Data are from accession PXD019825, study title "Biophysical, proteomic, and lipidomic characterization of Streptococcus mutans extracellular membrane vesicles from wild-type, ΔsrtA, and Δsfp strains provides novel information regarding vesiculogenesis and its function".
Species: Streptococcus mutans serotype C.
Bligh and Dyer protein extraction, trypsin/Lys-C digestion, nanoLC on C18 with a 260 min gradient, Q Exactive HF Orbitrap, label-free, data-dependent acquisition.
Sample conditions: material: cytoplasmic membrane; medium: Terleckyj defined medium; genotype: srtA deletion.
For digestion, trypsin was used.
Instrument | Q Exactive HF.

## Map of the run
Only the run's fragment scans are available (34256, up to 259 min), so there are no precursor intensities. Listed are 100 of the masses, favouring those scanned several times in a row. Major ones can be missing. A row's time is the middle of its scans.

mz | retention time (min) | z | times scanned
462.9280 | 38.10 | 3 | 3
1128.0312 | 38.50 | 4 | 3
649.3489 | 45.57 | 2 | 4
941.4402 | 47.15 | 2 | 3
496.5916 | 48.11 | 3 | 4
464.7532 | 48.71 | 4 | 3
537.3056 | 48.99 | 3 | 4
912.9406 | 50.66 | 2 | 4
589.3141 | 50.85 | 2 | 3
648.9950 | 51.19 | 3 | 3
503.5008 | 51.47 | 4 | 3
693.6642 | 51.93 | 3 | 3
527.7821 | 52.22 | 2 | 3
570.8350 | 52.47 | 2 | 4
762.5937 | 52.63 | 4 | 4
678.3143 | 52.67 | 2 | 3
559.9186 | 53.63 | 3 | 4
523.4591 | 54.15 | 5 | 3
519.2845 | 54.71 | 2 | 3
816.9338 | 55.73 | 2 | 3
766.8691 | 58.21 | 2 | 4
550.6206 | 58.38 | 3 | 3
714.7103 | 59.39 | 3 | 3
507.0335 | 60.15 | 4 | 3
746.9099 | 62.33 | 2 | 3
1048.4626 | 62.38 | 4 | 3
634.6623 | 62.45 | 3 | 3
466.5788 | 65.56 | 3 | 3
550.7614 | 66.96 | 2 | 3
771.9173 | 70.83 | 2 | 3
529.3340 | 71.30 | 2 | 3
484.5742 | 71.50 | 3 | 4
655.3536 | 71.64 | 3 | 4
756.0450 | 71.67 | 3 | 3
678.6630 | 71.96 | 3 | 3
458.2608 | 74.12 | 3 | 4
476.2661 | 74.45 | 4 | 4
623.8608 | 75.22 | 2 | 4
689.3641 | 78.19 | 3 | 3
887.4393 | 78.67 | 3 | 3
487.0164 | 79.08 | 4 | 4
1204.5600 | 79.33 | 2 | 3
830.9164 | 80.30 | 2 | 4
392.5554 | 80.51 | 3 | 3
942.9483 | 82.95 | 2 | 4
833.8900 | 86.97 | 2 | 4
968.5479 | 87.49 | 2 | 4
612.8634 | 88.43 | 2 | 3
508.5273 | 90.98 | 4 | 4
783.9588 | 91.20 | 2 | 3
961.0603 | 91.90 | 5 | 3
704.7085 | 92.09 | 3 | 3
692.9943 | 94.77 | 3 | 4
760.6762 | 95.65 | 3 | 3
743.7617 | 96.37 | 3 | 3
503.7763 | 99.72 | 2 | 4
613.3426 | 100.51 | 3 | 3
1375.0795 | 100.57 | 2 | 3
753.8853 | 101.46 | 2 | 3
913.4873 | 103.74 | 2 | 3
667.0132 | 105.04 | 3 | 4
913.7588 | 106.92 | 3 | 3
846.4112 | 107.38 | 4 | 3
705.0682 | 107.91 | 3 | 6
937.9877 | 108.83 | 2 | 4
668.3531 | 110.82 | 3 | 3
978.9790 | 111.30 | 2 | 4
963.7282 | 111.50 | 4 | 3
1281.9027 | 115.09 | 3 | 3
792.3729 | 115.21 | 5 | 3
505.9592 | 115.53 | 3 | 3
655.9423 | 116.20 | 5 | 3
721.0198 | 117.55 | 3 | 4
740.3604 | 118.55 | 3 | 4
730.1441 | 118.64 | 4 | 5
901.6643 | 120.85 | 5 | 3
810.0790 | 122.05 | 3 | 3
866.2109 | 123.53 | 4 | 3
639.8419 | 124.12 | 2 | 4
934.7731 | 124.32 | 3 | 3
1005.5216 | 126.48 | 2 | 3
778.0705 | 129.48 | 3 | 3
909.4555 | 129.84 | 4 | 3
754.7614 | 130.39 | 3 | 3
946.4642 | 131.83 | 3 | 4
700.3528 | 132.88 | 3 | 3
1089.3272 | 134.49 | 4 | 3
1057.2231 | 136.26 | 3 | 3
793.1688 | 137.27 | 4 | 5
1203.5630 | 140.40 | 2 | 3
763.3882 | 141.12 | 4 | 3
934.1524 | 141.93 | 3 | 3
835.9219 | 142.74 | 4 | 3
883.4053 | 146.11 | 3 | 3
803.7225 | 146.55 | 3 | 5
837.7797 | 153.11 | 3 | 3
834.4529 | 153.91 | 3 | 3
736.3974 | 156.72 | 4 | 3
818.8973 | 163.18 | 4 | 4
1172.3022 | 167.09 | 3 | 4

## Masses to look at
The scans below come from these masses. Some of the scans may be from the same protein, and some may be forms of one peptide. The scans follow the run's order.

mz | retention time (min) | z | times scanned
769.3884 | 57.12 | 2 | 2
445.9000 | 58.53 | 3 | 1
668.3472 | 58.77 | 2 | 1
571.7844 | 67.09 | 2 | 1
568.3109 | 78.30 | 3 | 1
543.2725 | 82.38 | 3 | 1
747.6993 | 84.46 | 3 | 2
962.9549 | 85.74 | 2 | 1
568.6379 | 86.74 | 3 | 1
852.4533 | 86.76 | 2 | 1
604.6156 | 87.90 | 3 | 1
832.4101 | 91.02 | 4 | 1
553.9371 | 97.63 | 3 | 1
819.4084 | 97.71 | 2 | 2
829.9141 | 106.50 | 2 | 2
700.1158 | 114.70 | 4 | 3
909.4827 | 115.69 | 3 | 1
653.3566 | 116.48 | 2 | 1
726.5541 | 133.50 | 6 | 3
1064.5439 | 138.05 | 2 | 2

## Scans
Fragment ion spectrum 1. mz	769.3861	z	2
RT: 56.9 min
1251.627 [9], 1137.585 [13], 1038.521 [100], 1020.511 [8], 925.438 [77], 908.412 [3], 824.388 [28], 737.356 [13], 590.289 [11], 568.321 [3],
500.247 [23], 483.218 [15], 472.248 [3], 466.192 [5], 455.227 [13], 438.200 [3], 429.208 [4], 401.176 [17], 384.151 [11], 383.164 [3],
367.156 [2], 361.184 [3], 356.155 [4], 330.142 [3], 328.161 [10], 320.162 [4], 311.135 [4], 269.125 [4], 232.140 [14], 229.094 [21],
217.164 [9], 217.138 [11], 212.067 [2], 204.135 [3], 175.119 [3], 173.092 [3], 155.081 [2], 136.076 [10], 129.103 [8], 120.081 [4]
Peptide matches:
- ATNNVITSFTQEGR [secure, 99%]
Peaks accounted for:
1251.627 [9] (y11), 1137.585 [13] (y10), 1038.521 [100] (y9), 1020.511 [8] (y9-H2O), 925.438 [77] (y8), 908.412 [3] (y8-NH3), 824.388 [28] (y7), 737.356 [13] (y6), 590.289 [11] (y5), 568.321 [3] (n/a),
500.247 [23] (b5), 483.218 [15] (b5-NH3), 472.248 [3] (a5), 466.192 [5] (n/a), 455.227 [13] (n/a), 438.200 [3] (n/a), 429.208 [4] (TNNV internal), 401.176 [17] (b4), 384.151 [11] (b4-NH3), 383.164 [3] (b4-H2O),
367.156 [2] (n/a), 361.184 [3] (y3), 356.155 [4] (n/a), 330.142 [3] (TNN internal), 328.161 [10] (NNV internal), 320.162 [4] (n/a), 311.135 [4] (n/a), 269.125 [4] (b3-H2O), 232.140 [14] (y2), 229.094 [21] (NN internal),
217.164 [9] (n/a), 217.138 [11] (n/a), 212.067 [2] (n/a), 204.135 [3] (n/a), 175.119 [3] (y1), 173.092 [3] (b2), 155.081 [2] (b2-H2O), 136.076 [10] (n/a), 129.103 [8] (n/a), 120.081 [4] (immonium F)

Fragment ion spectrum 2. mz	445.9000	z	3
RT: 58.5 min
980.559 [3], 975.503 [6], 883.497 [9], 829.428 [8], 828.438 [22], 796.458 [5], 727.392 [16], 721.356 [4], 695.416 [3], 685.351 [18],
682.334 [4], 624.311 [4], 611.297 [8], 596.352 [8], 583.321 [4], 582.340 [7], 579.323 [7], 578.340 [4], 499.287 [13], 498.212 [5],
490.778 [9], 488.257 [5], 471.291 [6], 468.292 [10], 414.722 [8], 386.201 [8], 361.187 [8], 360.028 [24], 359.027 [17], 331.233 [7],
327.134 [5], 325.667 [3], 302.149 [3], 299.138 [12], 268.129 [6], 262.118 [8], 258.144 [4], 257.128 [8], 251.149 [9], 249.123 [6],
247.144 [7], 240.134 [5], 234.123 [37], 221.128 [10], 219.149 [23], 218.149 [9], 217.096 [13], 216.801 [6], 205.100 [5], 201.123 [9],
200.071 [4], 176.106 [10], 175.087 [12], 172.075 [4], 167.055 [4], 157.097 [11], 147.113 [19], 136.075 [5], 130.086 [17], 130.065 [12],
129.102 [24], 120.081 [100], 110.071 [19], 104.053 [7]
Peptide matches:
- NFVFTMQHLAK [secure, 99%]
Peaks accounted for:
980.559 [3] (n/a), 975.503 [6] (y8), 883.497 [9] (n/a), 829.428 [8] (n/a), 828.438 [22] (y7), 796.458 [5] (n/a), 727.392 [16] (y6), 721.356 [4] (n/a), 695.416 [3] (n/a), 685.351 [18] (n/a),
682.334 [4] (n/a), 624.311 [4] (n/a), 611.297 [8] (n/a), 596.352 [8] (y5), 583.321 [4] (n/a), 582.340 [7] (n/a), 579.323 [7] (y5-NH3), 578.340 [4] (n/a), 499.287 [13] (n/a), 498.212 [5] (TMQH internal),
490.778 [9] (n/a), 488.257 [5] (y8²⁺), 471.291 [6] (n/a), 468.292 [10] (y4), 414.722 [8] (y7²⁺), 386.201 [8] (n/a), 361.187 [8] (b3), 360.028 [24] (n/a), 359.027 [17] (n/a), 331.233 [7] (y3),
327.134 [5] (n/a), 325.667 [3] (n/a), 302.149 [3] (n/a), 299.138 [12] (n/a), 268.129 [6] (n/a), 262.118 [8] (b2), 258.144 [4] (n/a), 257.128 [8] (n/a), 251.149 [9] (HL internal), 249.123 [6] (FT internal),
247.144 [7] (FV internal), 240.134 [5] (n/a), 234.123 [37] (a2), 221.128 [10] (FT-CO internal), 219.149 [23] (FV-CO internal), 218.149 [9] (y2), 217.096 [13] (n/a), 216.801 [6] (n/a), 205.100 [5] (n/a), 201.123 [9] (y2-NH3),
200.071 [4] (n/a), 176.106 [10] (n/a), 175.087 [12] (n/a), 172.075 [4] (n/a), 167.055 [4] (n/a), 157.097 [11] (n/a), 147.113 [19] (y1), 136.075 [5] (n/a), 130.086 [17] (y1-NH3), 130.065 [12] (n/a),
129.102 [24] (y1-H2O), 120.081 [100] (immonium F), 110.071 [19] (immonium H), 104.053 [7] (immonium M)

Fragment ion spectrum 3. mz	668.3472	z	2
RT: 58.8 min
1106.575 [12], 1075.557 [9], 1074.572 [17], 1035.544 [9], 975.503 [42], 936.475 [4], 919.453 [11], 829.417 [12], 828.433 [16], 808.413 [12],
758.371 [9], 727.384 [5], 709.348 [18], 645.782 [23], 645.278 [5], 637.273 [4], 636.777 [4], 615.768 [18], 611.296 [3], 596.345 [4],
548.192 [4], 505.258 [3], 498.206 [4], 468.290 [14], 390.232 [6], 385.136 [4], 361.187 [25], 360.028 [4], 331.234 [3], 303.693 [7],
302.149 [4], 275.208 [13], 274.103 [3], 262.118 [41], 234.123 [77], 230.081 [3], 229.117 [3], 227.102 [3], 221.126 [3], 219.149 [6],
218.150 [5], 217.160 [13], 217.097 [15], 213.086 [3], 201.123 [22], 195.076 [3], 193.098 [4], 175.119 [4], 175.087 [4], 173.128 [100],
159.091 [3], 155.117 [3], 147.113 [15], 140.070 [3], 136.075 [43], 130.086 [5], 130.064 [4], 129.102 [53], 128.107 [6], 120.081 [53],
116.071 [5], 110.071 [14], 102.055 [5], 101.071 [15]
Same neutral mass as scan 2, at another charge and at about the same time. The peaks in common include that scan's y1, y2, y3, y4, y5, y6, y7 and y8.
Peptide matches:
- NFVFTMQHLAK [secure, 99%]
Peaks accounted for:
1106.575 [12] (n/a), 1075.557 [9] (n/a), 1074.572 [17] (y9), 1035.544 [9] (n/a), 975.503 [42] (y8), 936.475 [4] (n/a), 919.453 [11] (n/a), 829.417 [12] (n/a), 828.433 [16] (y7), 808.413 [12] (n/a),
758.371 [9] (n/a), 727.384 [5] (y6), 709.348 [18] (n/a), 645.782 [23] (n/a), 645.278 [5] (n/a), 637.273 [4] (n/a), 636.777 [4] (n/a), 615.768 [18] (n/a), 611.296 [3] (n/a), 596.345 [4] (y5),
548.192 [4] (n/a), 505.258 [3] (n/a), 498.206 [4] (n/a), 468.290 [14] (y4), 390.232 [6] (n/a), 385.136 [4] (n/a), 361.187 [25] (b3), 360.028 [4] (n/a), 331.234 [3] (y3), 303.693 [7] (n/a),
302.149 [4] (n/a), 275.208 [13] (n/a), 274.103 [3] (n/a), 262.118 [41] (b2), 234.123 [77] (a2), 230.081 [3] (n/a), 229.117 [3] (n/a), 227.102 [3] (n/a), 221.126 [3] (n/a), 219.149 [6] (n/a),
218.150 [5] (y2), 217.160 [13] (n/a), 217.097 [15] (n/a), 213.086 [3] (n/a), 201.123 [22] (y2-NH3), 195.076 [3] (n/a), 193.098 [4] (n/a), 175.119 [4] (n/a), 175.087 [4] (n/a), 173.128 [100] (n/a),
159.091 [3] (n/a), 155.117 [3] (n/a), 147.113 [15] (y1), 140.070 [3] (n/a), 136.075 [43] (n/a), 130.086 [5] (y1-NH3), 130.064 [4] (n/a), 129.102 [53] (y1-H2O), 128.107 [6] (n/a), 120.081 [53] (immonium F),
116.071 [5] (n/a), 110.071 [14] (immonium H), 102.055 [5] (n/a), 101.071 [15] (immonium Q)

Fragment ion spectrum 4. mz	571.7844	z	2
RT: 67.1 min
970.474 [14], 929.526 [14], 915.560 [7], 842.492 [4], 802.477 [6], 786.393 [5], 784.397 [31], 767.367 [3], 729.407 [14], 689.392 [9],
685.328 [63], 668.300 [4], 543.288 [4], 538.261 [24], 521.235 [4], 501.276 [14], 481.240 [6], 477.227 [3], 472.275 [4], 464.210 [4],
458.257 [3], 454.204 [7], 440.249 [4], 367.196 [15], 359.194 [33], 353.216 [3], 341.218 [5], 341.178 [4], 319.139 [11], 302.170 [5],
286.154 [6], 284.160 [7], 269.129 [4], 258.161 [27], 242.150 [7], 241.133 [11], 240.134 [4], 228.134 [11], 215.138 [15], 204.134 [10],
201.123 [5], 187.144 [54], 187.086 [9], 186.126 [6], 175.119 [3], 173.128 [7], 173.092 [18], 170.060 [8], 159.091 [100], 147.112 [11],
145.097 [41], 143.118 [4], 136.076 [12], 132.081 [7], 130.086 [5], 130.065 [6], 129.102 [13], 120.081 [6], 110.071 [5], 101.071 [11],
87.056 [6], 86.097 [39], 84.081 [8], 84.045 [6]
Peptide matches:
- TAWVFGNYGK [secure, 99%]
Peaks accounted for:
970.474 [14] (y8), 929.526 [14] (n/a), 915.560 [7] (n/a), 842.492 [4] (n/a), 802.477 [6] (n/a), 786.393 [5] (n/a), 784.397 [31] (y7), 767.367 [3] (y7-NH3), 729.407 [14] (n/a), 689.392 [9] (n/a),
685.328 [63] (y6), 668.300 [4] (y6-NH3), 543.288 [4] (n/a), 538.261 [24] (y5), 521.235 [4] (y5-NH3), 501.276 [14] (n/a), 481.240 [6] (y4), 477.227 [3] (y8-NH3²⁺), 472.275 [4] (n/a), 464.210 [4] (y4-NH3),
458.257 [3] (n/a), 454.204 [7] (n/a), 440.249 [4] (n/a), 367.196 [15] (y3), 359.194 [33] (n/a), 353.216 [3] (n/a), 341.218 [5] (n/a), 341.178 [4] (n/a), 319.139 [11] (FGN internal), 302.170 [5] (n/a),
286.154 [6] (WV internal), 284.160 [7] (n/a), 269.129 [4] (n/a), 258.161 [27] (WV-CO internal), 242.150 [7] (n/a), 241.133 [11] (n/a), 240.134 [4] (n/a), 228.134 [11] (n/a), 215.138 [15] (n/a), 204.134 [10] (y2),
201.123 [5] (n/a), 187.144 [54] (n/a), 187.086 [9] (n/a), 186.126 [6] (n/a), 175.119 [3] (n/a), 173.128 [7] (n/a), 173.092 [18] (b2), 170.060 [8] (n/a), 159.091 [100] (immonium W), 147.112 [11] (y1),
145.097 [41] (a2), 143.118 [4] (n/a), 136.076 [12] (immonium Y), 132.081 [7] (n/a), 130.086 [5] (y1-NH3), 130.065 [6] (n/a), 129.102 [13] (y1-H2O), 120.081 [6] (immonium F), 110.071 [5] (n/a), 101.071 [11] (n/a),
87.056 [6] (immonium N), 86.097 [39] (n/a), 84.081 [8] (immonium K-NH3), 84.045 [6] (n/a)

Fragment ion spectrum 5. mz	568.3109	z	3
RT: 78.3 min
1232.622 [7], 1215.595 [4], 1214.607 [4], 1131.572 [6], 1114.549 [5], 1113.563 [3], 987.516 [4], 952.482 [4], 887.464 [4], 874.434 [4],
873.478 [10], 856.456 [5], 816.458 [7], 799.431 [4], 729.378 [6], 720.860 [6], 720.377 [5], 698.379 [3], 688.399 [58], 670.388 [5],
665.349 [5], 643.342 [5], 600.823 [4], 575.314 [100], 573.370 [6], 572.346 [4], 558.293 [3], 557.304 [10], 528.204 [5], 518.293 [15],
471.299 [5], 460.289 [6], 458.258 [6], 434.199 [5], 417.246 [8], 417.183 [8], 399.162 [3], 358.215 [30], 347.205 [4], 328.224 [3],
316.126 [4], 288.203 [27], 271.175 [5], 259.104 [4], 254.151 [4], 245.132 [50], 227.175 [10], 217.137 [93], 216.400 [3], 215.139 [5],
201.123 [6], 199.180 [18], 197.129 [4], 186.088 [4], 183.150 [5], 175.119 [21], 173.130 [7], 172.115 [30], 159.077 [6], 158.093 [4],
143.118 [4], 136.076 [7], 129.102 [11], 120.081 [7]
Peptide matches:
- MILITGSNGQLGTELR [secure, 99%]
Peaks accounted for:
1232.622 [7] (y12), 1215.595 [4] (y12-NH3), 1214.607 [4] (y12-H2O), 1131.572 [6] (y11), 1114.549 [5] (y11-NH3), 1113.563 [3] (y11-H2O), 987.516 [4] (y9), 952.482 [4] (n/a), 887.464 [4] (b9), 874.434 [4] (n/a),
873.478 [10] (y8), 856.456 [5] (y8-NH3), 816.458 [7] (y7), 799.431 [4] (y7-NH3), 729.378 [6] (n/a), 720.860 [6] (n/a), 720.377 [5] (n/a), 698.379 [3] (n/a), 688.399 [58] (y6), 670.388 [5] (y6-H2O),
665.349 [5] (n/a), 643.342 [5] (n/a), 600.823 [4] (n/a), 575.314 [100] (y5), 573.370 [6] (n/a), 572.346 [4] (b5), 558.293 [3] (y5-NH3), 557.304 [10] (y5-H2O), 528.204 [5] (n/a), 518.293 [15] (y4),
471.299 [5] (b4), 460.289 [6] (n/a), 458.258 [6] (n/a), 434.199 [5] (n/a), 417.246 [8] (y3), 417.183 [8] (n/a), 399.162 [3] (n/a), 358.215 [30] (b3), 347.205 [4] (n/a), 328.224 [3] (LIT internal),
316.126 [4] (GSNG internal), 288.203 [27] (y2), 271.175 [5] (y2-NH3), 259.104 [4] (GSN internal), 254.151 [4] (n/a), 245.132 [50] (b2), 227.175 [10] (IL internal), 217.137 [93] (a2), 216.400 [3] (n/a), 215.139 [5] (IT internal),
201.123 [6] (n/a), 199.180 [18] (IL-CO internal), 197.129 [4] (IT-H2O internal), 186.088 [4] (GQ internal), 183.150 [5] (n/a), 175.119 [21] (y1), 173.130 [7] (n/a), 172.115 [30] (n/a), 159.077 [6] (TG internal), 158.093 [4] (y1-NH3),
143.118 [4] (n/a), 136.076 [7] (n/a), 129.102 [11] (n/a), 120.081 [7] (n/a)

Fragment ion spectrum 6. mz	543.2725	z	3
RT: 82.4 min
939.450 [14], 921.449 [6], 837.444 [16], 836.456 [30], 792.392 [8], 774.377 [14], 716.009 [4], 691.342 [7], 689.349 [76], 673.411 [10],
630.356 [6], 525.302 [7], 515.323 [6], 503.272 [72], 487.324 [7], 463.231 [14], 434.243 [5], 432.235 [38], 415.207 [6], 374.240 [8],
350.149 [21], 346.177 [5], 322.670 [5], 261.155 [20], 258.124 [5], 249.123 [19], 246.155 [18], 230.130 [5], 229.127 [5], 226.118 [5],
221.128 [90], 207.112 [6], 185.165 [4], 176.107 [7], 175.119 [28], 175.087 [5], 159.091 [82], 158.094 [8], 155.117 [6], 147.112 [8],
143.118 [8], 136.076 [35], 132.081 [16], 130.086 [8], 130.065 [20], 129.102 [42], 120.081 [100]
Peptide matches:
- KSFAQETFWAWAR [secure, 99%]
Peaks accounted for:
939.450 [14] (b8), 921.449 [6] (b8-H2O), 837.444 [16] (n/a), 836.456 [30] (n/a), 792.392 [8] (b7), 774.377 [14] (b7-H2O), 716.009 [4] (n/a), 691.342 [7] (b6), 689.349 [76] (y5), 673.411 [10] (n/a),
630.356 [6] (n/a), 525.302 [7] (n/a), 515.323 [6] (n/a), 503.272 [72] (y4), 487.324 [7] (n/a), 463.231 [14] (n/a), 434.243 [5] (b4), 432.235 [38] (y3), 415.207 [6] (y3-NH3), 374.240 [8] (n/a),
350.149 [21] (n/a), 346.177 [5] (b6²⁺), 322.670 [5] (n/a), 261.155 [20] (n/a), 258.124 [5] (WA internal), 249.123 [19] (TF internal), 246.155 [18] (y2), 230.130 [5] (WA-CO internal), 229.127 [5] (y2-NH3), 226.118 [5] (n/a),
221.128 [90] (TF-CO internal), 207.112 [6] (n/a), 185.165 [4] (n/a), 176.107 [7] (n/a), 175.119 [28] (y1), 175.087 [5] (n/a), 159.091 [82] (immonium W), 158.094 [8] (y1-NH3), 155.117 [6] (n/a), 147.112 [8] (n/a),
143.118 [8] (n/a), 136.076 [35] (n/a), 132.081 [16] (n/a), 130.086 [8] (n/a), 130.065 [20] (n/a), 129.102 [42] (n/a), 120.081 [100] (immonium F)

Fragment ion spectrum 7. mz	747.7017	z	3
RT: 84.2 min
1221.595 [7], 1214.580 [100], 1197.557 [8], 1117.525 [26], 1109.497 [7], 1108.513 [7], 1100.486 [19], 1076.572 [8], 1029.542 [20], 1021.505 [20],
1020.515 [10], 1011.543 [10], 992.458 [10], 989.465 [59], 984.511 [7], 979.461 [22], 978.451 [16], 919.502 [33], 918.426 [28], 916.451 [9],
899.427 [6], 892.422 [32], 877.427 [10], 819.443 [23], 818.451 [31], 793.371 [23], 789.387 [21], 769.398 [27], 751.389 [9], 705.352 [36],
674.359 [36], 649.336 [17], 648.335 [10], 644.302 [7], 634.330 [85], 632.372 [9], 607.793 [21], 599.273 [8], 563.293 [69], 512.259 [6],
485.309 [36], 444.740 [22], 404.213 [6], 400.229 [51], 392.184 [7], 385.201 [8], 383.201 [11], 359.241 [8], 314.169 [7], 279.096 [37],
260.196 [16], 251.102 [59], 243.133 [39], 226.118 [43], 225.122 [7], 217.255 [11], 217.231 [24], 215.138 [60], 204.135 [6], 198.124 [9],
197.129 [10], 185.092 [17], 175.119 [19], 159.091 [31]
Peptide matches:
- DYLDKELDQTTTAIAYPAGR [probable, 90%]
Peaks accounted for:
1221.595 [7] (n/a), 1214.580 [100] (n/a), 1197.557 [8] (n/a), 1117.525 [26] (n/a), 1109.497 [7] (n/a), 1108.513 [7] (n/a), 1100.486 [19] (n/a), 1076.572 [8] (n/a), 1029.542 [20] (n/a), 1021.505 [20] (n/a),
1020.515 [10] (n/a), 1011.543 [10] (n/a), 992.458 [10] (b8), 989.465 [59] (n/a), 984.511 [7] (n/a), 979.461 [22] (n/a), 978.451 [16] (n/a), 919.502 [33] (y9), 918.426 [28] (n/a), 916.451 [9] (y17-H2O²⁺),
899.427 [6] (n/a), 892.422 [32] (n/a), 877.427 [10] (b7), 819.443 [23] (n/a), 818.451 [31] (y8), 793.371 [23] (n/a), 789.387 [21] (n/a), 769.398 [27] (n/a), 751.389 [9] (n/a), 705.352 [36] (n/a),
674.359 [36] (n/a), 649.336 [17] (n/a), 648.335 [10] (n/a), 644.302 [7] (n/a), 634.330 [85] (y6), 632.372 [9] (n/a), 607.793 [21] (n/a), 599.273 [8] (n/a), 563.293 [69] (y5), 512.259 [6] (n/a),
485.309 [36] (n/a), 444.740 [22] (n/a), 404.213 [6] (n/a), 400.229 [51] (y4), 392.184 [7] (b3), 385.201 [8] (n/a), 383.201 [11] (y4-NH3), 359.241 [8] (n/a), 314.169 [7] (n/a), 279.096 [37] (b2),
260.196 [16] (n/a), 251.102 [59] (a2), 243.133 [39] (n/a), 226.118 [43] (PAG internal), 225.122 [7] (n/a), 217.255 [11] (n/a), 217.231 [24] (n/a), 215.138 [60] (n/a), 204.135 [6] (n/a), 198.124 [9] (n/a),
197.129 [10] (n/a), 185.092 [17] (n/a), 175.119 [19] (y1), 159.091 [31] (n/a)

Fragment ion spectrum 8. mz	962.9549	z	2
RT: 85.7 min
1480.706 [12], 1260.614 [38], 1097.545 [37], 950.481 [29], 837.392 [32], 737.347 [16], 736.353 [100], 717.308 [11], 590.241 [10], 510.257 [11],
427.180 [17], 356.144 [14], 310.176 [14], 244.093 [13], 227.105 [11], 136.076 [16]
Peptide matches:
- LSDEGYYFLTPEEAYK [probable, 90%]
Peaks accounted for:
1480.706 [12] (y12), 1260.614 [38] (y10), 1097.545 [37] (y9), 950.481 [29] (y8), 837.392 [32] (y7), 737.347 [16] (n/a), 736.353 [100] (y6), 717.308 [11] (n/a), 590.241 [10] (PEEAY internal), 510.257 [11] (y4),
427.180 [17] (b4-H2O), 356.144 [14] (PEE internal), 310.176 [14] (y2), 244.093 [13] (n/a), 227.105 [11] (PE internal), 136.076 [16] (immonium Y)

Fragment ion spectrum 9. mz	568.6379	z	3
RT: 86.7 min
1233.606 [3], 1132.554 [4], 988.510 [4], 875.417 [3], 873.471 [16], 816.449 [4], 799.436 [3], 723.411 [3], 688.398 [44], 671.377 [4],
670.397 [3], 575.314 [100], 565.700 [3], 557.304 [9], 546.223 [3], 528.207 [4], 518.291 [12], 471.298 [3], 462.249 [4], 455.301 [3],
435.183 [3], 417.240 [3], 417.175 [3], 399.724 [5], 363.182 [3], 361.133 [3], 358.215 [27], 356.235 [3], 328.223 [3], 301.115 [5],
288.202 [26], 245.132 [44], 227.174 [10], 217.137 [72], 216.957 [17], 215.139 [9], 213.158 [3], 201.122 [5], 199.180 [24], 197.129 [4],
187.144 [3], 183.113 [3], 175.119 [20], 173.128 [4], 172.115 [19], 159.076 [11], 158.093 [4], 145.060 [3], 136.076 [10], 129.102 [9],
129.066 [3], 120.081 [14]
Relative to scan 5, this peptide measures about 0.98 Da heavier. Recurring here: that scan's y1, y2, y3, y4, y5, y6, y7 and y8. Moved by the same mass: scan 5's y9 to 988.510, y11 to 1132.554, y12 to 1233.606.
Peptide matches:
- MILITGSN[Deamidated]GQLGTELR [secure, 98%]
Peaks accounted for:
1233.606 [3] (y12), 1132.554 [4] (y11), 988.510 [4] (y9), 875.417 [3] (n/a), 873.471 [16] (y8), 816.449 [4] (y7), 799.436 [3] (y7-NH3), 723.411 [3] (n/a), 688.398 [44] (y6), 671.377 [4] (y6-NH3),
670.397 [3] (n/a), 575.314 [100] (y5), 565.700 [3] (n/a), 557.304 [9] (y5-H2O), 546.223 [3] (n/a), 528.207 [4] (n/a), 518.291 [12] (y4), 471.298 [3] (b4), 462.249 [4] (n/a), 455.301 [3] (n/a),
435.183 [3] (n/a), 417.240 [3] (y3), 417.175 [3] (n/a), 399.724 [5] (y7-H2O²⁺), 363.182 [3] (n/a), 361.133 [3] (TGSN[Deamidated] internal), 358.215 [27] (b3), 356.235 [3] (n/a), 328.223 [3] (LIT internal), 301.115 [5] (N[Deamidated]GQ internal),
288.202 [26] (y2), 245.132 [44] (b2), 227.174 [10] (IL internal), 217.137 [72] (a2), 216.957 [17] (n/a), 215.139 [9] (IT internal), 213.158 [3] (n/a), 201.122 [5] (n/a), 199.180 [24] (IL-CO internal), 197.129 [4] (IT-H2O internal),
187.144 [3] (IT-CO internal), 183.113 [3] (n/a), 175.119 [20] (y1), 173.128 [4] (n/a), 172.115 [19] (n/a), 159.076 [11] (TG internal), 158.093 [4] (y1-NH3), 145.060 [3] (GS internal), 136.076 [10] (n/a), 129.102 [9] (n/a),
129.066 [3] (n/a), 120.081 [14] (n/a)

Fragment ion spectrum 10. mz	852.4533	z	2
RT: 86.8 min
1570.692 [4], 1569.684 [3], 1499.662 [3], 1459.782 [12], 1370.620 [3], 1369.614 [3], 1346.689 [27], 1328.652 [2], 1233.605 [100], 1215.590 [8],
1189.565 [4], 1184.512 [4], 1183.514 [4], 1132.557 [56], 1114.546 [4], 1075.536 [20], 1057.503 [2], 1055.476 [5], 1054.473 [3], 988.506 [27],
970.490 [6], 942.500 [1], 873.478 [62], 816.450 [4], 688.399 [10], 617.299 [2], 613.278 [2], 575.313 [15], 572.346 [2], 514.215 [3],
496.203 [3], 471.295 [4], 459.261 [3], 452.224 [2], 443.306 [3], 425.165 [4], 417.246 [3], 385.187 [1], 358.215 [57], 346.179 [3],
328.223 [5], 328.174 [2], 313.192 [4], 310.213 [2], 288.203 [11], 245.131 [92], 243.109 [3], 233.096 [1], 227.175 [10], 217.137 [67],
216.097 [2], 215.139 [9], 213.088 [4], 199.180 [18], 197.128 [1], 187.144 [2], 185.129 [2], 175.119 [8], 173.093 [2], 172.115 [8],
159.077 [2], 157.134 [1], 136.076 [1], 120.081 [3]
The same neutral mass as scan 9, in a different charge state and at about the same time. The peaks in common include that scan's y3, y5, y6, y7, y8, y9, y11 and y12.
Peptide matches:
- MILITGSN[Deamidated]GQLGTELR [secure, 99%]
Peaks accounted for:
1570.692 [4] (n/a), 1569.684 [3] (n/a), 1499.662 [3] (n/a), 1459.782 [12] (y14), 1370.620 [3] (n/a), 1369.614 [3] (n/a), 1346.689 [27] (y13), 1328.652 [2] (n/a), 1233.605 [100] (y12), 1215.590 [8] (y12-H2O),
1189.565 [4] (n/a), 1184.512 [4] (n/a), 1183.514 [4] (n/a), 1132.557 [56] (y11), 1114.546 [4] (y11-H2O), 1075.536 [20] (y10), 1057.503 [2] (n/a), 1055.476 [5] (n/a), 1054.473 [3] (n/a), 988.506 [27] (y9),
970.490 [6] (y9-H2O), 942.500 [1] (n/a), 873.478 [62] (y8), 816.450 [4] (y7), 688.399 [10] (y6), 617.299 [2] (n/a), 613.278 [2] (n/a), 575.313 [15] (y5), 572.346 [2] (b5), 514.215 [3] (n/a),
496.203 [3] (n/a), 471.295 [4] (b4), 459.261 [3] (n/a), 452.224 [2] (n/a), 443.306 [3] (a4), 425.165 [4] (n/a), 417.246 [3] (y3), 385.187 [1] (n/a), 358.215 [57] (b3), 346.179 [3] (n/a),
328.223 [5] (LIT internal), 328.174 [2] (n/a), 313.192 [4] (n/a), 310.213 [2] (LIT-H2O internal), 288.203 [11] (y2), 245.131 [92] (b2), 243.109 [3] (n/a), 233.096 [1] (n/a), 227.175 [10] (IL internal), 217.137 [67] (a2),
216.097 [2] (n/a), 215.139 [9] (IT internal), 213.088 [4] (n/a), 199.180 [18] (IL-CO internal), 197.128 [1] (IT-H2O internal), 187.144 [2] (IT-CO internal), 185.129 [2] (n/a), 175.119 [8] (y1), 173.093 [2] (n/a), 172.115 [8] (n/a),
159.077 [2] (TG internal), 157.134 [1] (n/a), 136.076 [1] (n/a), 120.081 [3] (n/a)

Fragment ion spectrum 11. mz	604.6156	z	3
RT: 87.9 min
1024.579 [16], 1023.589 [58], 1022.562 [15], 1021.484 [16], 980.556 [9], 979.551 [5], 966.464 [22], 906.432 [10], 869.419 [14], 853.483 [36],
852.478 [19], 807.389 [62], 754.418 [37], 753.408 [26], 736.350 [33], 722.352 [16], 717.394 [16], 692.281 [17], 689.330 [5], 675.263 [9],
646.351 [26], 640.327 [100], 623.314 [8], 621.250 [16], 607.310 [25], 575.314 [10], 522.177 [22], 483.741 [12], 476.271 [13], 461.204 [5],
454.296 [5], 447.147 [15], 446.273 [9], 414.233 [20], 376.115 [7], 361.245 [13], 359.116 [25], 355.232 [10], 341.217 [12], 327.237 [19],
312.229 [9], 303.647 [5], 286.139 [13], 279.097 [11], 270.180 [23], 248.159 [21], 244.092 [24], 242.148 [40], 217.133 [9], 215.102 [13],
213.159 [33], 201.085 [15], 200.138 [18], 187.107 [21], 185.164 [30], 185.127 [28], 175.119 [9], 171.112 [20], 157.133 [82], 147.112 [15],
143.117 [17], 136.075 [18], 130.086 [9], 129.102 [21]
Peptide matches:
- NEDYVAVDVAEMDITK [secure, 99%]
Peaks accounted for:
1024.579 [16] (n/a), 1023.589 [58] (n/a), 1022.562 [15] (n/a), 1021.484 [16] (y9), 980.556 [9] (n/a), 979.551 [5] (n/a), 966.464 [22] (n/a), 906.432 [10] (n/a), 869.419 [14] (n/a), 853.483 [36] (n/a),
852.478 [19] (n/a), 807.389 [62] (y7), 754.418 [37] (n/a), 753.408 [26] (n/a), 736.350 [33] (y6), 722.352 [16] (n/a), 717.394 [16] (n/a), 692.281 [17] (b6), 689.330 [5] (n/a), 675.263 [9] (b6-NH3),
646.351 [26] (n/a), 640.327 [100] (n/a), 623.314 [8] (n/a), 621.250 [16] (b5), 607.310 [25] (y5), 575.314 [10] (n/a), 522.177 [22] (b4), 483.741 [12] (n/a), 476.271 [13] (y4), 461.204 [5] (MDIT internal),
454.296 [5] (n/a), 447.147 [15] (n/a), 446.273 [9] (n/a), 414.233 [20] (n/a), 376.115 [7] (EMD internal), 361.245 [13] (y3), 359.116 [25] (b3), 355.232 [10] (n/a), 341.217 [12] (n/a), 327.237 [19] (n/a),
312.229 [9] (n/a), 303.647 [5] (n/a), 286.139 [13] (AVD internal), 279.097 [11] (n/a), 270.180 [23] (VAV internal), 248.159 [21] (y2), 244.092 [24] (b2), 242.148 [40] (n/a), 217.133 [9] (n/a), 215.102 [13] (n/a),
213.159 [33] (n/a), 201.085 [15] (n/a), 200.138 [18] (n/a), 187.107 [21] (n/a), 185.164 [30] (n/a), 185.127 [28] (n/a), 175.119 [9] (n/a), 171.112 [20] (n/a), 157.133 [82] (n/a), 147.112 [15] (y1),
143.117 [17] (n/a), 136.075 [18] (immonium Y), 130.086 [9] (y1-NH3), 129.102 [21] (y1-H2O)

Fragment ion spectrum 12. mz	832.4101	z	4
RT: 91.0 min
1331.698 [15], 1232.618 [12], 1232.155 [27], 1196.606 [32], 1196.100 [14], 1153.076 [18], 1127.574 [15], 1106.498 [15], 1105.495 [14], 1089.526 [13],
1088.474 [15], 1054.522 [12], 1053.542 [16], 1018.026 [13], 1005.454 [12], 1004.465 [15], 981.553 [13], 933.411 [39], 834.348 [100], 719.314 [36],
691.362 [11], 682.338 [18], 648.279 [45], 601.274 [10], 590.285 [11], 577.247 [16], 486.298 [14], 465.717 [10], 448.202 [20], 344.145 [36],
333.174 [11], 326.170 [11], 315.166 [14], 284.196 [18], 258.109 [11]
Peptide matches:
- VDEVFLQVKPSLVYHC[Carbamidomethyl]AAYTAVDAAEDEGK via the M+2 peak [probable, 90%]
Peaks accounted for:
1331.698 [15] (n/a), 1232.618 [12] (n/a), 1232.155 [27] (n/a), 1196.606 [32] (b21²⁺), 1196.100 [14] (n/a), 1153.076 [18] (n/a), 1127.574 [15] (n/a), 1106.498 [15] (y11 M+1), 1105.495 [14] (y11), 1089.526 [13] (n/a),
1088.474 [15] (y11-NH3), 1054.522 [12] (n/a), 1053.542 [16] (n/a), 1018.026 [13] (n/a), 1005.454 [12] (n/a), 1004.465 [15] (y10), 981.553 [13] (n/a), 933.411 [39] (y9), 834.348 [100] (y8), 719.314 [36] (y7),
691.362 [11] (n/a), 682.338 [18] (n/a), 648.279 [45] (y6), 601.274 [10] (n/a), 590.285 [11] (b5), 577.247 [16] (y5), 486.298 [14] (n/a), 465.717 [10] (n/a), 448.202 [20] (y4), 344.145 [36] (b3),
333.174 [11] (y3), 326.170 [11] (n/a), 315.166 [14] (y3-H2O), 284.196 [18] (n/a), 258.109 [11] (DAA internal)

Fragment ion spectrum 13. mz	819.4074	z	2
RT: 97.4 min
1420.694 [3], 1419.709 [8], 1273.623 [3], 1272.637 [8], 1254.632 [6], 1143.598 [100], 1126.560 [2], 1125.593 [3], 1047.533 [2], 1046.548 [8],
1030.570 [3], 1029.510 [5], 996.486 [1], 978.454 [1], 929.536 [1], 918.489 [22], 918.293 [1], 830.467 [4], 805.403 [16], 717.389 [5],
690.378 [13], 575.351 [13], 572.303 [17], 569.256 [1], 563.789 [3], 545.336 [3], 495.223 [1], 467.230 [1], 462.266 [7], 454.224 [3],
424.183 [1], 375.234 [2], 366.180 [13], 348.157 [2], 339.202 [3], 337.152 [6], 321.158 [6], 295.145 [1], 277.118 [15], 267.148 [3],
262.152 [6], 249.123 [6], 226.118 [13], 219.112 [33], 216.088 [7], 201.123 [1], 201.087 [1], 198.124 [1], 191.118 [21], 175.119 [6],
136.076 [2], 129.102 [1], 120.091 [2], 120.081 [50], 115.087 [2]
Peptide matches:
- AFFEPQLDDLSISR [probable, 90%]
Peaks accounted for:
1420.694 [3] (n/a), 1419.709 [8] (y12), 1273.623 [3] (n/a), 1272.637 [8] (y11), 1254.632 [6] (y11-H2O), 1143.598 [100] (y10), 1126.560 [2] (n/a), 1125.593 [3] (y10-H2O), 1047.533 [2] (n/a), 1046.548 [8] (y9),
1030.570 [3] (n/a), 1029.510 [5] (y9-NH3), 996.486 [1] (n/a), 978.454 [1] (n/a), 929.536 [1] (n/a), 918.489 [22] (y8), 918.293 [1] (n/a), 830.467 [4] (n/a), 805.403 [16] (y7), 717.389 [5] (n/a),
690.378 [13] (y6), 575.351 [13] (y5), 572.303 [17] (y10²⁺), 569.256 [1] (PQLDD internal), 563.789 [3] (y10-NH3²⁺), 545.336 [3] (n/a), 495.223 [1] (b4), 467.230 [1] (a4), 462.266 [7] (y4), 454.224 [3] (n/a),
424.183 [1] (FFE internal), 375.234 [2] (y3), 366.180 [13] (b3), 348.157 [2] (n/a), 339.202 [3] (PQL internal), 337.152 [6] (n/a), 321.158 [6] (n/a), 295.145 [1] (FF internal), 277.118 [15] (FE internal), 267.148 [3] (FF-CO internal),
262.152 [6] (y2), 249.123 [6] (FE-CO internal), 226.118 [13] (PQ internal), 219.112 [33] (b2), 216.088 [7] (n/a), 201.123 [1] (LS internal), 201.087 [1] (n/a), 198.124 [1] (PQ-CO internal), 191.118 [21] (a2), 175.119 [6] (y1),
136.076 [2] (n/a), 129.102 [1] (n/a), 120.091 [2] (n/a), 120.081 [50] (immonium F), 115.087 [2] (n/a)
Probable co-eluting peptide: THTLAAGDASAISDITVIGDSVALR/3 at m/z 818.77, with y5 545.336, y7 717.389, y8 830.467, y9 929.536

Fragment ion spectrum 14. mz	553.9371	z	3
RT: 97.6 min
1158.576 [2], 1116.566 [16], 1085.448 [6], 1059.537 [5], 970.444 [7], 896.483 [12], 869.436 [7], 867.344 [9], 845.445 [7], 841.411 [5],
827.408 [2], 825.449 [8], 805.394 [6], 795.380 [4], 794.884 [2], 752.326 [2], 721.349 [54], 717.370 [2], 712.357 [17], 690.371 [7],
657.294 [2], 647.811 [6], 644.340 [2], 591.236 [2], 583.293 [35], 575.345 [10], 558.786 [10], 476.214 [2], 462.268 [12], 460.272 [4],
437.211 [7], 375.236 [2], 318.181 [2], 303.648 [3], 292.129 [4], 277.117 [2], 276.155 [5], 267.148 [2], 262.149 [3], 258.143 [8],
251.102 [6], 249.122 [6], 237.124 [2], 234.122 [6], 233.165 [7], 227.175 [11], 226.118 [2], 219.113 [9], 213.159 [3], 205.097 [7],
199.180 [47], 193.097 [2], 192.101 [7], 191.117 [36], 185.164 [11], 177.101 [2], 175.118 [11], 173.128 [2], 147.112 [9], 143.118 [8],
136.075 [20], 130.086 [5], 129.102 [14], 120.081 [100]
Compared with scan 13, the neutral mass is about 21.99 Da heavier. Recurring here: scan 13's b2, y1, y2, y3, y4, y5 and y6. Moved by the same mass, divided by the ion's charge: scan 13's y10²⁺ to 583.293.
Peptide matches:
- AFFEPQLDDLSISR plus a sodium ion in place of a proton (+21.982 Da), site not determined [probable, 90%]
Peaks accounted for:
1158.576 [2] (n/a), 1116.566 [16] (n/a), 1085.448 [6] (b9), 1059.537 [5] (n/a), 970.444 [7] (b8), 896.483 [12] (n/a), 869.436 [7] (n/a), 867.344 [9] (n/a), 845.445 [7] (n/a), 841.411 [5] (n/a),
827.408 [2] (n/a), 825.449 [8] (n/a), 805.394 [6] (n/a), 795.380 [4] (y13²⁺ M+1), 794.884 [2] (y13²⁺), 752.326 [2] (n/a), 721.349 [54] (y12²⁺), 717.370 [2] (n/a), 712.357 [17] (y12-H2O²⁺), 690.371 [7] (y6),
657.294 [2] (n/a), 647.811 [6] (y11²⁺), 644.340 [2] (n/a), 591.236 [2] (PQLD[Cation:Na]D internal), 583.293 [35] (y10²⁺), 575.345 [10] (y5), 558.786 [10] (n/a), 476.214 [2] (PQLD[Cation:Na] internal), 462.268 [12] (y4), 460.272 [4] (n/a),
437.211 [7] (n/a), 375.236 [2] (y3), 318.181 [2] (n/a), 303.648 [3] (n/a), 292.129 [4] (n/a), 277.117 [2] (FE internal), 276.155 [5] (n/a), 267.148 [2] (n/a), 262.149 [3] (y2), 258.143 [8] (n/a),
251.102 [6] (LD[Cation:Na] internal), 249.122 [6] (FE-CO internal), 237.124 [2] (n/a), 234.122 [6] (n/a), 233.165 [7] (n/a), 227.175 [11] (n/a), 226.118 [2] (PQ internal), 219.113 [9] (b2), 213.159 [3] (n/a), 205.097 [7] (n/a),
199.180 [47] (n/a), 193.097 [2] (n/a), 192.101 [7] (n/a), 191.117 [36] (a2), 185.164 [11] (n/a), 177.101 [2] (n/a), 175.118 [11] (y1), 173.128 [2] (n/a), 147.112 [9] (n/a), 143.118 [8] (n/a),
136.075 [20] (n/a), 130.086 [5] (n/a), 129.102 [14] (n/a), 120.081 [100] (immonium F)

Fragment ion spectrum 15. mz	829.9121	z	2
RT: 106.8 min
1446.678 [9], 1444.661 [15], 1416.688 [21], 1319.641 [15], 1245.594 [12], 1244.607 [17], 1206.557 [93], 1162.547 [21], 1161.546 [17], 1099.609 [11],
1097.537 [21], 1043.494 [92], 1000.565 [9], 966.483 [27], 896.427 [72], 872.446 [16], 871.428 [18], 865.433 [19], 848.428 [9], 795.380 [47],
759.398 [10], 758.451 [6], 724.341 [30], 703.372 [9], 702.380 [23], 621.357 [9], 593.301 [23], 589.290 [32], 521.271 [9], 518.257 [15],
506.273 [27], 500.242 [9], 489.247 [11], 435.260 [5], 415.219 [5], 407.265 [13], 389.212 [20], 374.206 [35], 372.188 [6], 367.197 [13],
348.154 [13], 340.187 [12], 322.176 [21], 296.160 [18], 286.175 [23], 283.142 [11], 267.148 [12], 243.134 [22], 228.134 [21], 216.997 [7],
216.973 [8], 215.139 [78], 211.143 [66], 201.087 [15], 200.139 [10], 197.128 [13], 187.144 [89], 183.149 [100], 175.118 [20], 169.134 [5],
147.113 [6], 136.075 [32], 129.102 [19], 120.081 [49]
Peptide matches:
- TLAEFMTYLAENQK [secure, 99%]
Peaks accounted for:
1446.678 [9] (n/a), 1444.661 [15] (y12), 1416.688 [21] (n/a), 1319.641 [15] (n/a), 1245.594 [12] (n/a), 1244.607 [17] (y10), 1206.557 [93] (n/a), 1162.547 [21] (n/a), 1161.546 [17] (n/a), 1099.609 [11] (n/a),
1097.537 [21] (y9), 1043.494 [92] (n/a), 1000.565 [9] (n/a), 966.483 [27] (y8), 896.427 [72] (n/a), 872.446 [16] (n/a), 871.428 [18] (n/a), 865.433 [19] (y7), 848.428 [9] (y7-NH3), 795.380 [47] (n/a),
759.398 [10] (n/a), 758.451 [6] (n/a), 724.341 [30] (n/a), 703.372 [9] (n/a), 702.380 [23] (y6), 621.357 [9] (n/a), 593.301 [23] (n/a), 589.290 [32] (y5), 521.271 [9] (n/a), 518.257 [15] (y4),
506.273 [27] (n/a), 500.242 [9] (y4-H2O), 489.247 [11] (n/a), 435.260 [5] (n/a), 415.219 [5] (b4), 407.265 [13] (n/a), 389.212 [20] (y3), 374.206 [35] (n/a), 372.188 [6] (y3-NH3), 367.197 [13] (n/a),
348.154 [13] (AEF internal), 340.187 [12] (n/a), 322.176 [21] (n/a), 296.160 [18] (n/a), 286.175 [23] (b3), 283.142 [11] (n/a), 267.148 [12] (n/a), 243.134 [22] (n/a), 228.134 [21] (n/a), 216.997 [7] (n/a),
216.973 [8] (n/a), 215.139 [78] (b2), 211.143 [66] (n/a), 201.087 [15] (n/a), 200.139 [10] (n/a), 197.128 [13] (b2-H2O), 187.144 [89] (a2), 183.149 [100] (n/a), 175.118 [20] (n/a), 169.134 [5] (n/a),
147.113 [6] (y1), 136.075 [32] (immonium Y), 129.102 [19] (y1-H2O), 120.081 [49] (immonium F)
Probable co-eluting peptide: ELPIYFTAMSPSFR/2 at m/z 829.92, with y1 175.118, b2 243.134, b3 340.187, y4 506.273, y5 593.301, y6 724.341, y7 795.380, y8 896.427, y9 1043.494, y10 1206.557, y11 1319.641, y12 1416.688

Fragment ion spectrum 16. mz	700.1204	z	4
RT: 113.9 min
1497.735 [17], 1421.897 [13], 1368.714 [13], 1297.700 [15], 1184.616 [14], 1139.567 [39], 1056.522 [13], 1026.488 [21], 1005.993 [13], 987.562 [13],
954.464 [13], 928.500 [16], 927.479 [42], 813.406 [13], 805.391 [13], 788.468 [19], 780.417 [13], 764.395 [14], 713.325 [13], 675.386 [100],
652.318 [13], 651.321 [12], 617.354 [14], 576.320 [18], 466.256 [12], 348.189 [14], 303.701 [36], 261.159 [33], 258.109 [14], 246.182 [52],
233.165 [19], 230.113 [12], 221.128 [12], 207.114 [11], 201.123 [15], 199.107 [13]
Peptide matches:
- AKATGFVIPTWQEALQEFYKQDVK [secure, 99%]
Peaks accounted for:
1497.735 [17] (y12), 1421.897 [13] (n/a), 1368.714 [13] (y11), 1297.700 [15] (y10), 1184.616 [14] (y9), 1139.567 [39] (n/a), 1056.522 [13] (y8), 1026.488 [21] (n/a), 1005.993 [13] (n/a), 987.562 [13] (n/a),
954.464 [13] (n/a), 928.500 [16] (n/a), 927.479 [42] (y7), 813.406 [13] (y13²⁺), 805.391 [13] (n/a), 788.468 [19] (b8), 780.417 [13] (y6), 764.395 [14] (n/a), 713.325 [13] (PTWQEA internal), 675.386 [100] (b7),
652.318 [13] (n/a), 651.321 [12] (n/a), 617.354 [14] (y5), 576.320 [18] (b6), 466.256 [12] (n/a), 348.189 [14] (n/a), 303.701 [36] (n/a), 261.159 [33] (n/a), 258.109 [14] (QE internal), 246.182 [52] (y2),
233.165 [19] (n/a), 230.113 [12] (ATG internal), 221.128 [12] (n/a), 207.114 [11] (n/a), 201.123 [15] (n/a), 199.107 [13] (PT internal)

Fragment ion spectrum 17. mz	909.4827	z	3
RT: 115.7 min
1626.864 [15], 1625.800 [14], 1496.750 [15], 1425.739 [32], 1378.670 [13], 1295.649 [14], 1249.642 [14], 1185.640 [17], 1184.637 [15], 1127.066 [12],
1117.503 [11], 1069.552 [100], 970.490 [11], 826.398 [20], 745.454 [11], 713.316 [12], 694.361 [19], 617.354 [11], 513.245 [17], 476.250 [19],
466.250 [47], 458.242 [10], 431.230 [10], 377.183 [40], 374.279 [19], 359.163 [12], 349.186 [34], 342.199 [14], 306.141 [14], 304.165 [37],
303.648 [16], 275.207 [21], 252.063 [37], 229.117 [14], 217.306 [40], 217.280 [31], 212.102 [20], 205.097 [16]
Peptide matches:
- ATGFVIPTWQEALQEFYKQDVKK [probable, 90%]
Peaks accounted for:
1626.864 [15] (n/a), 1625.800 [14] (n/a), 1496.750 [15] (n/a), 1425.739 [32] (n/a), 1378.670 [13] (n/a), 1295.649 [14] (y10-NH3), 1249.642 [14] (n/a), 1185.640 [17] (y9 M+1), 1184.637 [15] (y9), 1127.066 [12] (n/a),
1117.503 [11] (n/a), 1069.552 [100] (y17²⁺), 970.490 [11] (y15²⁺), 826.398 [20] (n/a), 745.454 [11] (y6), 713.316 [12] (n/a), 694.361 [19] (n/a), 617.354 [11] (y5), 513.245 [17] (PTWQ internal), 476.250 [19] (b5),
466.250 [47] (n/a), 458.242 [10] (b5-H2O), 431.230 [10] (n/a), 377.183 [40] (b4), 374.279 [19] (y3), 359.163 [12] (n/a), 349.186 [34] (a4), 342.199 [14] (n/a), 306.141 [14] (n/a), 304.165 [37] (GFV internal),
303.648 [16] (n/a), 275.207 [21] (y2), 252.063 [37] (n/a), 229.117 [14] (n/a), 217.306 [40] (n/a), 217.280 [31] (n/a), 212.102 [20] (b3-H2O), 205.097 [16] (n/a)

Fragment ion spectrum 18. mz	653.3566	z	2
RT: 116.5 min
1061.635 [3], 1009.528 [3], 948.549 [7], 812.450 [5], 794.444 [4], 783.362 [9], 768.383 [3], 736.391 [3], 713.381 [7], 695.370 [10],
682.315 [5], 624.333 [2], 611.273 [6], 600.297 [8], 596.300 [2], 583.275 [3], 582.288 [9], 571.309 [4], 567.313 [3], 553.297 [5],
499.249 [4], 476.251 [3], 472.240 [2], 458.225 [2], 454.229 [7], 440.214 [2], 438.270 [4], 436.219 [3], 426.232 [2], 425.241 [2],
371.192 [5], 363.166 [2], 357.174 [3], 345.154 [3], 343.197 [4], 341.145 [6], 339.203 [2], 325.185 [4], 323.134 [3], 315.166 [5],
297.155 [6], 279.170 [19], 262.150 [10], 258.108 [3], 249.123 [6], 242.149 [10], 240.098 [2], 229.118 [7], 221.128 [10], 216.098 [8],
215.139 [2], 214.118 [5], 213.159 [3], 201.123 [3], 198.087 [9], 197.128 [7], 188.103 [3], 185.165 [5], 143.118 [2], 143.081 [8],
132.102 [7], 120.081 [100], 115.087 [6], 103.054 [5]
Peptide matches:
- AAVEQTIVNTFL [secure, 99%]
Peaks accounted for:
1061.635 [3] (n/a), 1009.528 [3] (b10-H2O), 948.549 [7] (n/a), 812.450 [5] (b8), 794.444 [4] (b8-H2O), 783.362 [9] (n/a), 768.383 [3] (n/a), 736.391 [3] (n/a), 713.381 [7] (b7), 695.370 [10] (b7-H2O),
682.315 [5] (n/a), 624.333 [2] (n/a), 611.273 [6] (n/a), 600.297 [8] (b6), 596.300 [2] (n/a), 583.275 [3] (b6-NH3), 582.288 [9] (b6-H2O), 571.309 [4] (n/a), 567.313 [3] (n/a), 553.297 [5] (n/a),
499.249 [4] (b5), 476.251 [3] (y4-H2O), 472.240 [2] (EQTI internal), 458.225 [2] (VEQT internal), 454.229 [7] (n/a), 440.214 [2] (n/a), 438.270 [4] (n/a), 436.219 [3] (n/a), 426.232 [2] (n/a), 425.241 [2] (n/a),
371.192 [5] (b4), 363.166 [2] (NTF internal), 357.174 [3] (VEQ internal), 345.154 [3] (NTF-H2O internal), 343.197 [4] (a4), 341.145 [6] (n/a), 339.203 [2] (n/a), 325.185 [4] (n/a), 323.134 [3] (n/a), 315.166 [5] (VNT internal),
297.155 [6] (VNT-H2O internal), 279.170 [19] (y2), 262.150 [10] (n/a), 258.108 [3] (EQ internal), 249.123 [6] (TF internal), 242.149 [10] (b3), 240.098 [2] (EQ-H2O internal), 229.118 [7] (VE internal), 221.128 [10] (TF-CO internal), 216.098 [8] (NT internal),
215.139 [2] (TI internal), 214.118 [5] (VN internal), 213.159 [3] (IV internal), 201.123 [3] (VE-CO internal), 198.087 [9] (NT-H2O internal), 197.128 [7] (TI-H2O internal), 188.103 [3] (NT-CO internal), 185.165 [5] (IV-CO internal), 143.118 [2] (n/a), 143.081 [8] (b2),
132.102 [7] (y1), 120.081 [100] (immonium F), 115.087 [6] (a2), 103.054 [5] (n/a)

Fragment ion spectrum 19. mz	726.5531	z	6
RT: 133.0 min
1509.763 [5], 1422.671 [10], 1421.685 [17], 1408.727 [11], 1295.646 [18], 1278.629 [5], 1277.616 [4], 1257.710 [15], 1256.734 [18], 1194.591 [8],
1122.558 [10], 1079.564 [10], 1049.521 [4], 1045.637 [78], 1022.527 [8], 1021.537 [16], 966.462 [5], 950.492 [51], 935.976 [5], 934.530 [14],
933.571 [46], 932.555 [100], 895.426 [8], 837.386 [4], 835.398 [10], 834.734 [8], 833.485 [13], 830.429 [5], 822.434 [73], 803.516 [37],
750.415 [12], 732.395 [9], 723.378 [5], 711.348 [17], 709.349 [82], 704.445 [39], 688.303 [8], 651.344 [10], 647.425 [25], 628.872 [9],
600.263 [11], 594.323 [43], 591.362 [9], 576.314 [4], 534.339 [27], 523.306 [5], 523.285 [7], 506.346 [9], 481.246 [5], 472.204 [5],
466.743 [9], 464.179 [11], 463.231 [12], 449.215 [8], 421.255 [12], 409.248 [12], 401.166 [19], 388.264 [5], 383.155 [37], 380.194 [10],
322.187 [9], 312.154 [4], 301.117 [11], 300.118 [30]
Peptide matches: unassigned

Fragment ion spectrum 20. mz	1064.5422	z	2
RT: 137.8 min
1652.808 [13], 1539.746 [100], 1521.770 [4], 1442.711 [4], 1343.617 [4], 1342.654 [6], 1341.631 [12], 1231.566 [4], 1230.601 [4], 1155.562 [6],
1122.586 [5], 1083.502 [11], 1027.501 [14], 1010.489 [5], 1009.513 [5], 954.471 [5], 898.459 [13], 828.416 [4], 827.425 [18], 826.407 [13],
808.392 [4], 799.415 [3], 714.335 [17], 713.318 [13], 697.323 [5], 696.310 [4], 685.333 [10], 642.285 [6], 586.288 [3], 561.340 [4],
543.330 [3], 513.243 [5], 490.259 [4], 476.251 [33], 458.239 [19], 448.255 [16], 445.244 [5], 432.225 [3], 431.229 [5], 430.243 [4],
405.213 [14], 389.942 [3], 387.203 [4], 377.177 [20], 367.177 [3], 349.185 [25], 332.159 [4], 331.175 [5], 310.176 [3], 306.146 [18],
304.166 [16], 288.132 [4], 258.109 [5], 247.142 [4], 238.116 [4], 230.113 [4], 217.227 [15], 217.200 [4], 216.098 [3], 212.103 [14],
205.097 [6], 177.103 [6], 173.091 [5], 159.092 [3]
Relative to scan 17, this peptide measures about 598.36 Da lighter. Shared peaks include that scan's b4 and b5. Moved by the same mass: that scan's y9 to 586.288 (y4 here).
Peptide matches:
- ATGFVIPTWQEALQEFYK [secure, 99%]
Peaks accounted for:
1652.808 [13] (y13), 1539.746 [100] (y12), 1521.770 [4] (n/a), 1442.711 [4] (y11), 1343.617 [4] (n/a), 1342.654 [6] (n/a), 1341.631 [12] (y10), 1231.566 [4] (n/a), 1230.601 [4] (b11), 1155.562 [6] (y9),
1122.586 [5] (n/a), 1083.502 [11] (n/a), 1027.501 [14] (y8), 1010.489 [5] (y8-NH3), 1009.513 [5] (y8-H2O), 954.471 [5] (n/a), 898.459 [13] (y7), 828.416 [4] (n/a), 827.425 [18] (y6), 826.407 [13] (n/a),
808.392 [4] (n/a), 799.415 [3] (n/a), 714.335 [17] (y5), 713.318 [13] (PTWQEA internal), 697.323 [5] (y5-NH3), 696.310 [4] (n/a), 685.333 [10] (n/a), 642.285 [6] (PTWQE internal), 586.288 [3] (y4), 561.340 [4] (n/a),
543.330 [3] (n/a), 513.243 [5] (PTWQ internal), 490.259 [4] (n/a), 476.251 [33] (b5), 458.239 [19] (b5-H2O), 448.255 [16] (a5), 445.244 [5] (n/a), 432.225 [3] (n/a), 431.229 [5] (n/a), 430.243 [4] (n/a),
405.213 [14] (TGFV internal), 389.942 [3] (n/a), 387.203 [4] (n/a), 377.177 [20] (b4), 367.177 [3] (n/a), 349.185 [25] (a4), 332.159 [4] (n/a), 331.175 [5] (n/a), 310.176 [3] (y2), 306.146 [18] (TGF internal),
304.166 [16] (GFV internal), 288.132 [4] (TW internal), 258.109 [5] (QE internal), 247.142 [4] (FV internal), 238.116 [4] (n/a), 230.113 [4] (b3), 217.227 [15] (n/a), 217.200 [4] (n/a), 216.098 [3] (n/a), 212.103 [14] (b3-H2O),
205.097 [6] (GF internal), 177.103 [6] (GF-CO internal), 173.091 [5] (b2), 159.092 [3] (immonium W)

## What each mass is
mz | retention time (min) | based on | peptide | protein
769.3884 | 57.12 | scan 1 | ATNNVITSFTQEGR | Polysaccharide deacetylase family protein (A0AAX1K4G2)
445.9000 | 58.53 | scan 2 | NFVFTMQHLAK | rmlD
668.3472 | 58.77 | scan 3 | NFVFTMQHLAK | rmlD
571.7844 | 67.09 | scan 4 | TAWVFGNYGK | rmlD
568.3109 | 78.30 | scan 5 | MILITGSNGQLGTELR | rmlD
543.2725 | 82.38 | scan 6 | KSFAQETFWAWAR | pepN
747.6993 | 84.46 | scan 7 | DYLDKELDQTTTAIAYPAGR | Polysaccharide deacetylase family protein (A0AAX1K4G2)
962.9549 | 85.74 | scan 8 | LSDEGYYFLTPEEAYK | Polysaccharide deacetylase family protein (A0AAX1K4G2)
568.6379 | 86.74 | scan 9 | MILITGSN[Deamidated]GQLGTELR | rmlD
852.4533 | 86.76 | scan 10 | MILITGSN[Deamidated]GQLGTELR | rmlD
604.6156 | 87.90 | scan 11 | NEDYVAVDVAEMDITK | rmlD
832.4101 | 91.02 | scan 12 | VDEVFLQVKPSLVYHC[Carbamidomethyl]AAYTAVDAAEDEGK via the M+2 peak | rmlD
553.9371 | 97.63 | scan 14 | AFFEPQLDDLSISR and a sodium ion in place of a proton (+21.982 Da), position not fixed by the fragments | pepN
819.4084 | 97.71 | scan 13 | AFFEPQLDDLSISR | pepN
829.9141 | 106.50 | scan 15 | TLAEFMTYLAENQK | rmlD
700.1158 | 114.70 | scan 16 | AKATGFVIPTWQEALQEFYKQDVK | rmlD
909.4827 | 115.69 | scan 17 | ATGFVIPTWQEALQEFYKQDVKK | rmlD
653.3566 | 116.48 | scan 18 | AAVEQTIVNTFL | pepN
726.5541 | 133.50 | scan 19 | not assigned | -
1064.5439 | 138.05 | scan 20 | ATGFVIPTWQEALQEFYK | rmlD

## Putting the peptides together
- Scans 1, 7 and 8: 3 peptides of Polysaccharide deacetylase family protein (IGS65_003395, A0AAX1K4G2). These scans cover residues 112-127, 166-179 and 225-244 of its 299 residues.
- Scans 2, 3, 4, 5, 9, 10, 11, 12, 15, 16, 17 and 20: 9 peptides of dTDP-4-dehydrorhamnose reductase (rmlD, O33664). These scans cover residues 1-16, 23-38, 42-71, 150-170, 190-203 and 260-284 of its 284 residues.
- Scans 6, 13, 14 and 18: 3 peptides of Aminopeptidase (pepN, Q8DU26). These scans cover residues 754-766, 804-817 and 838-849 of its 849 residues.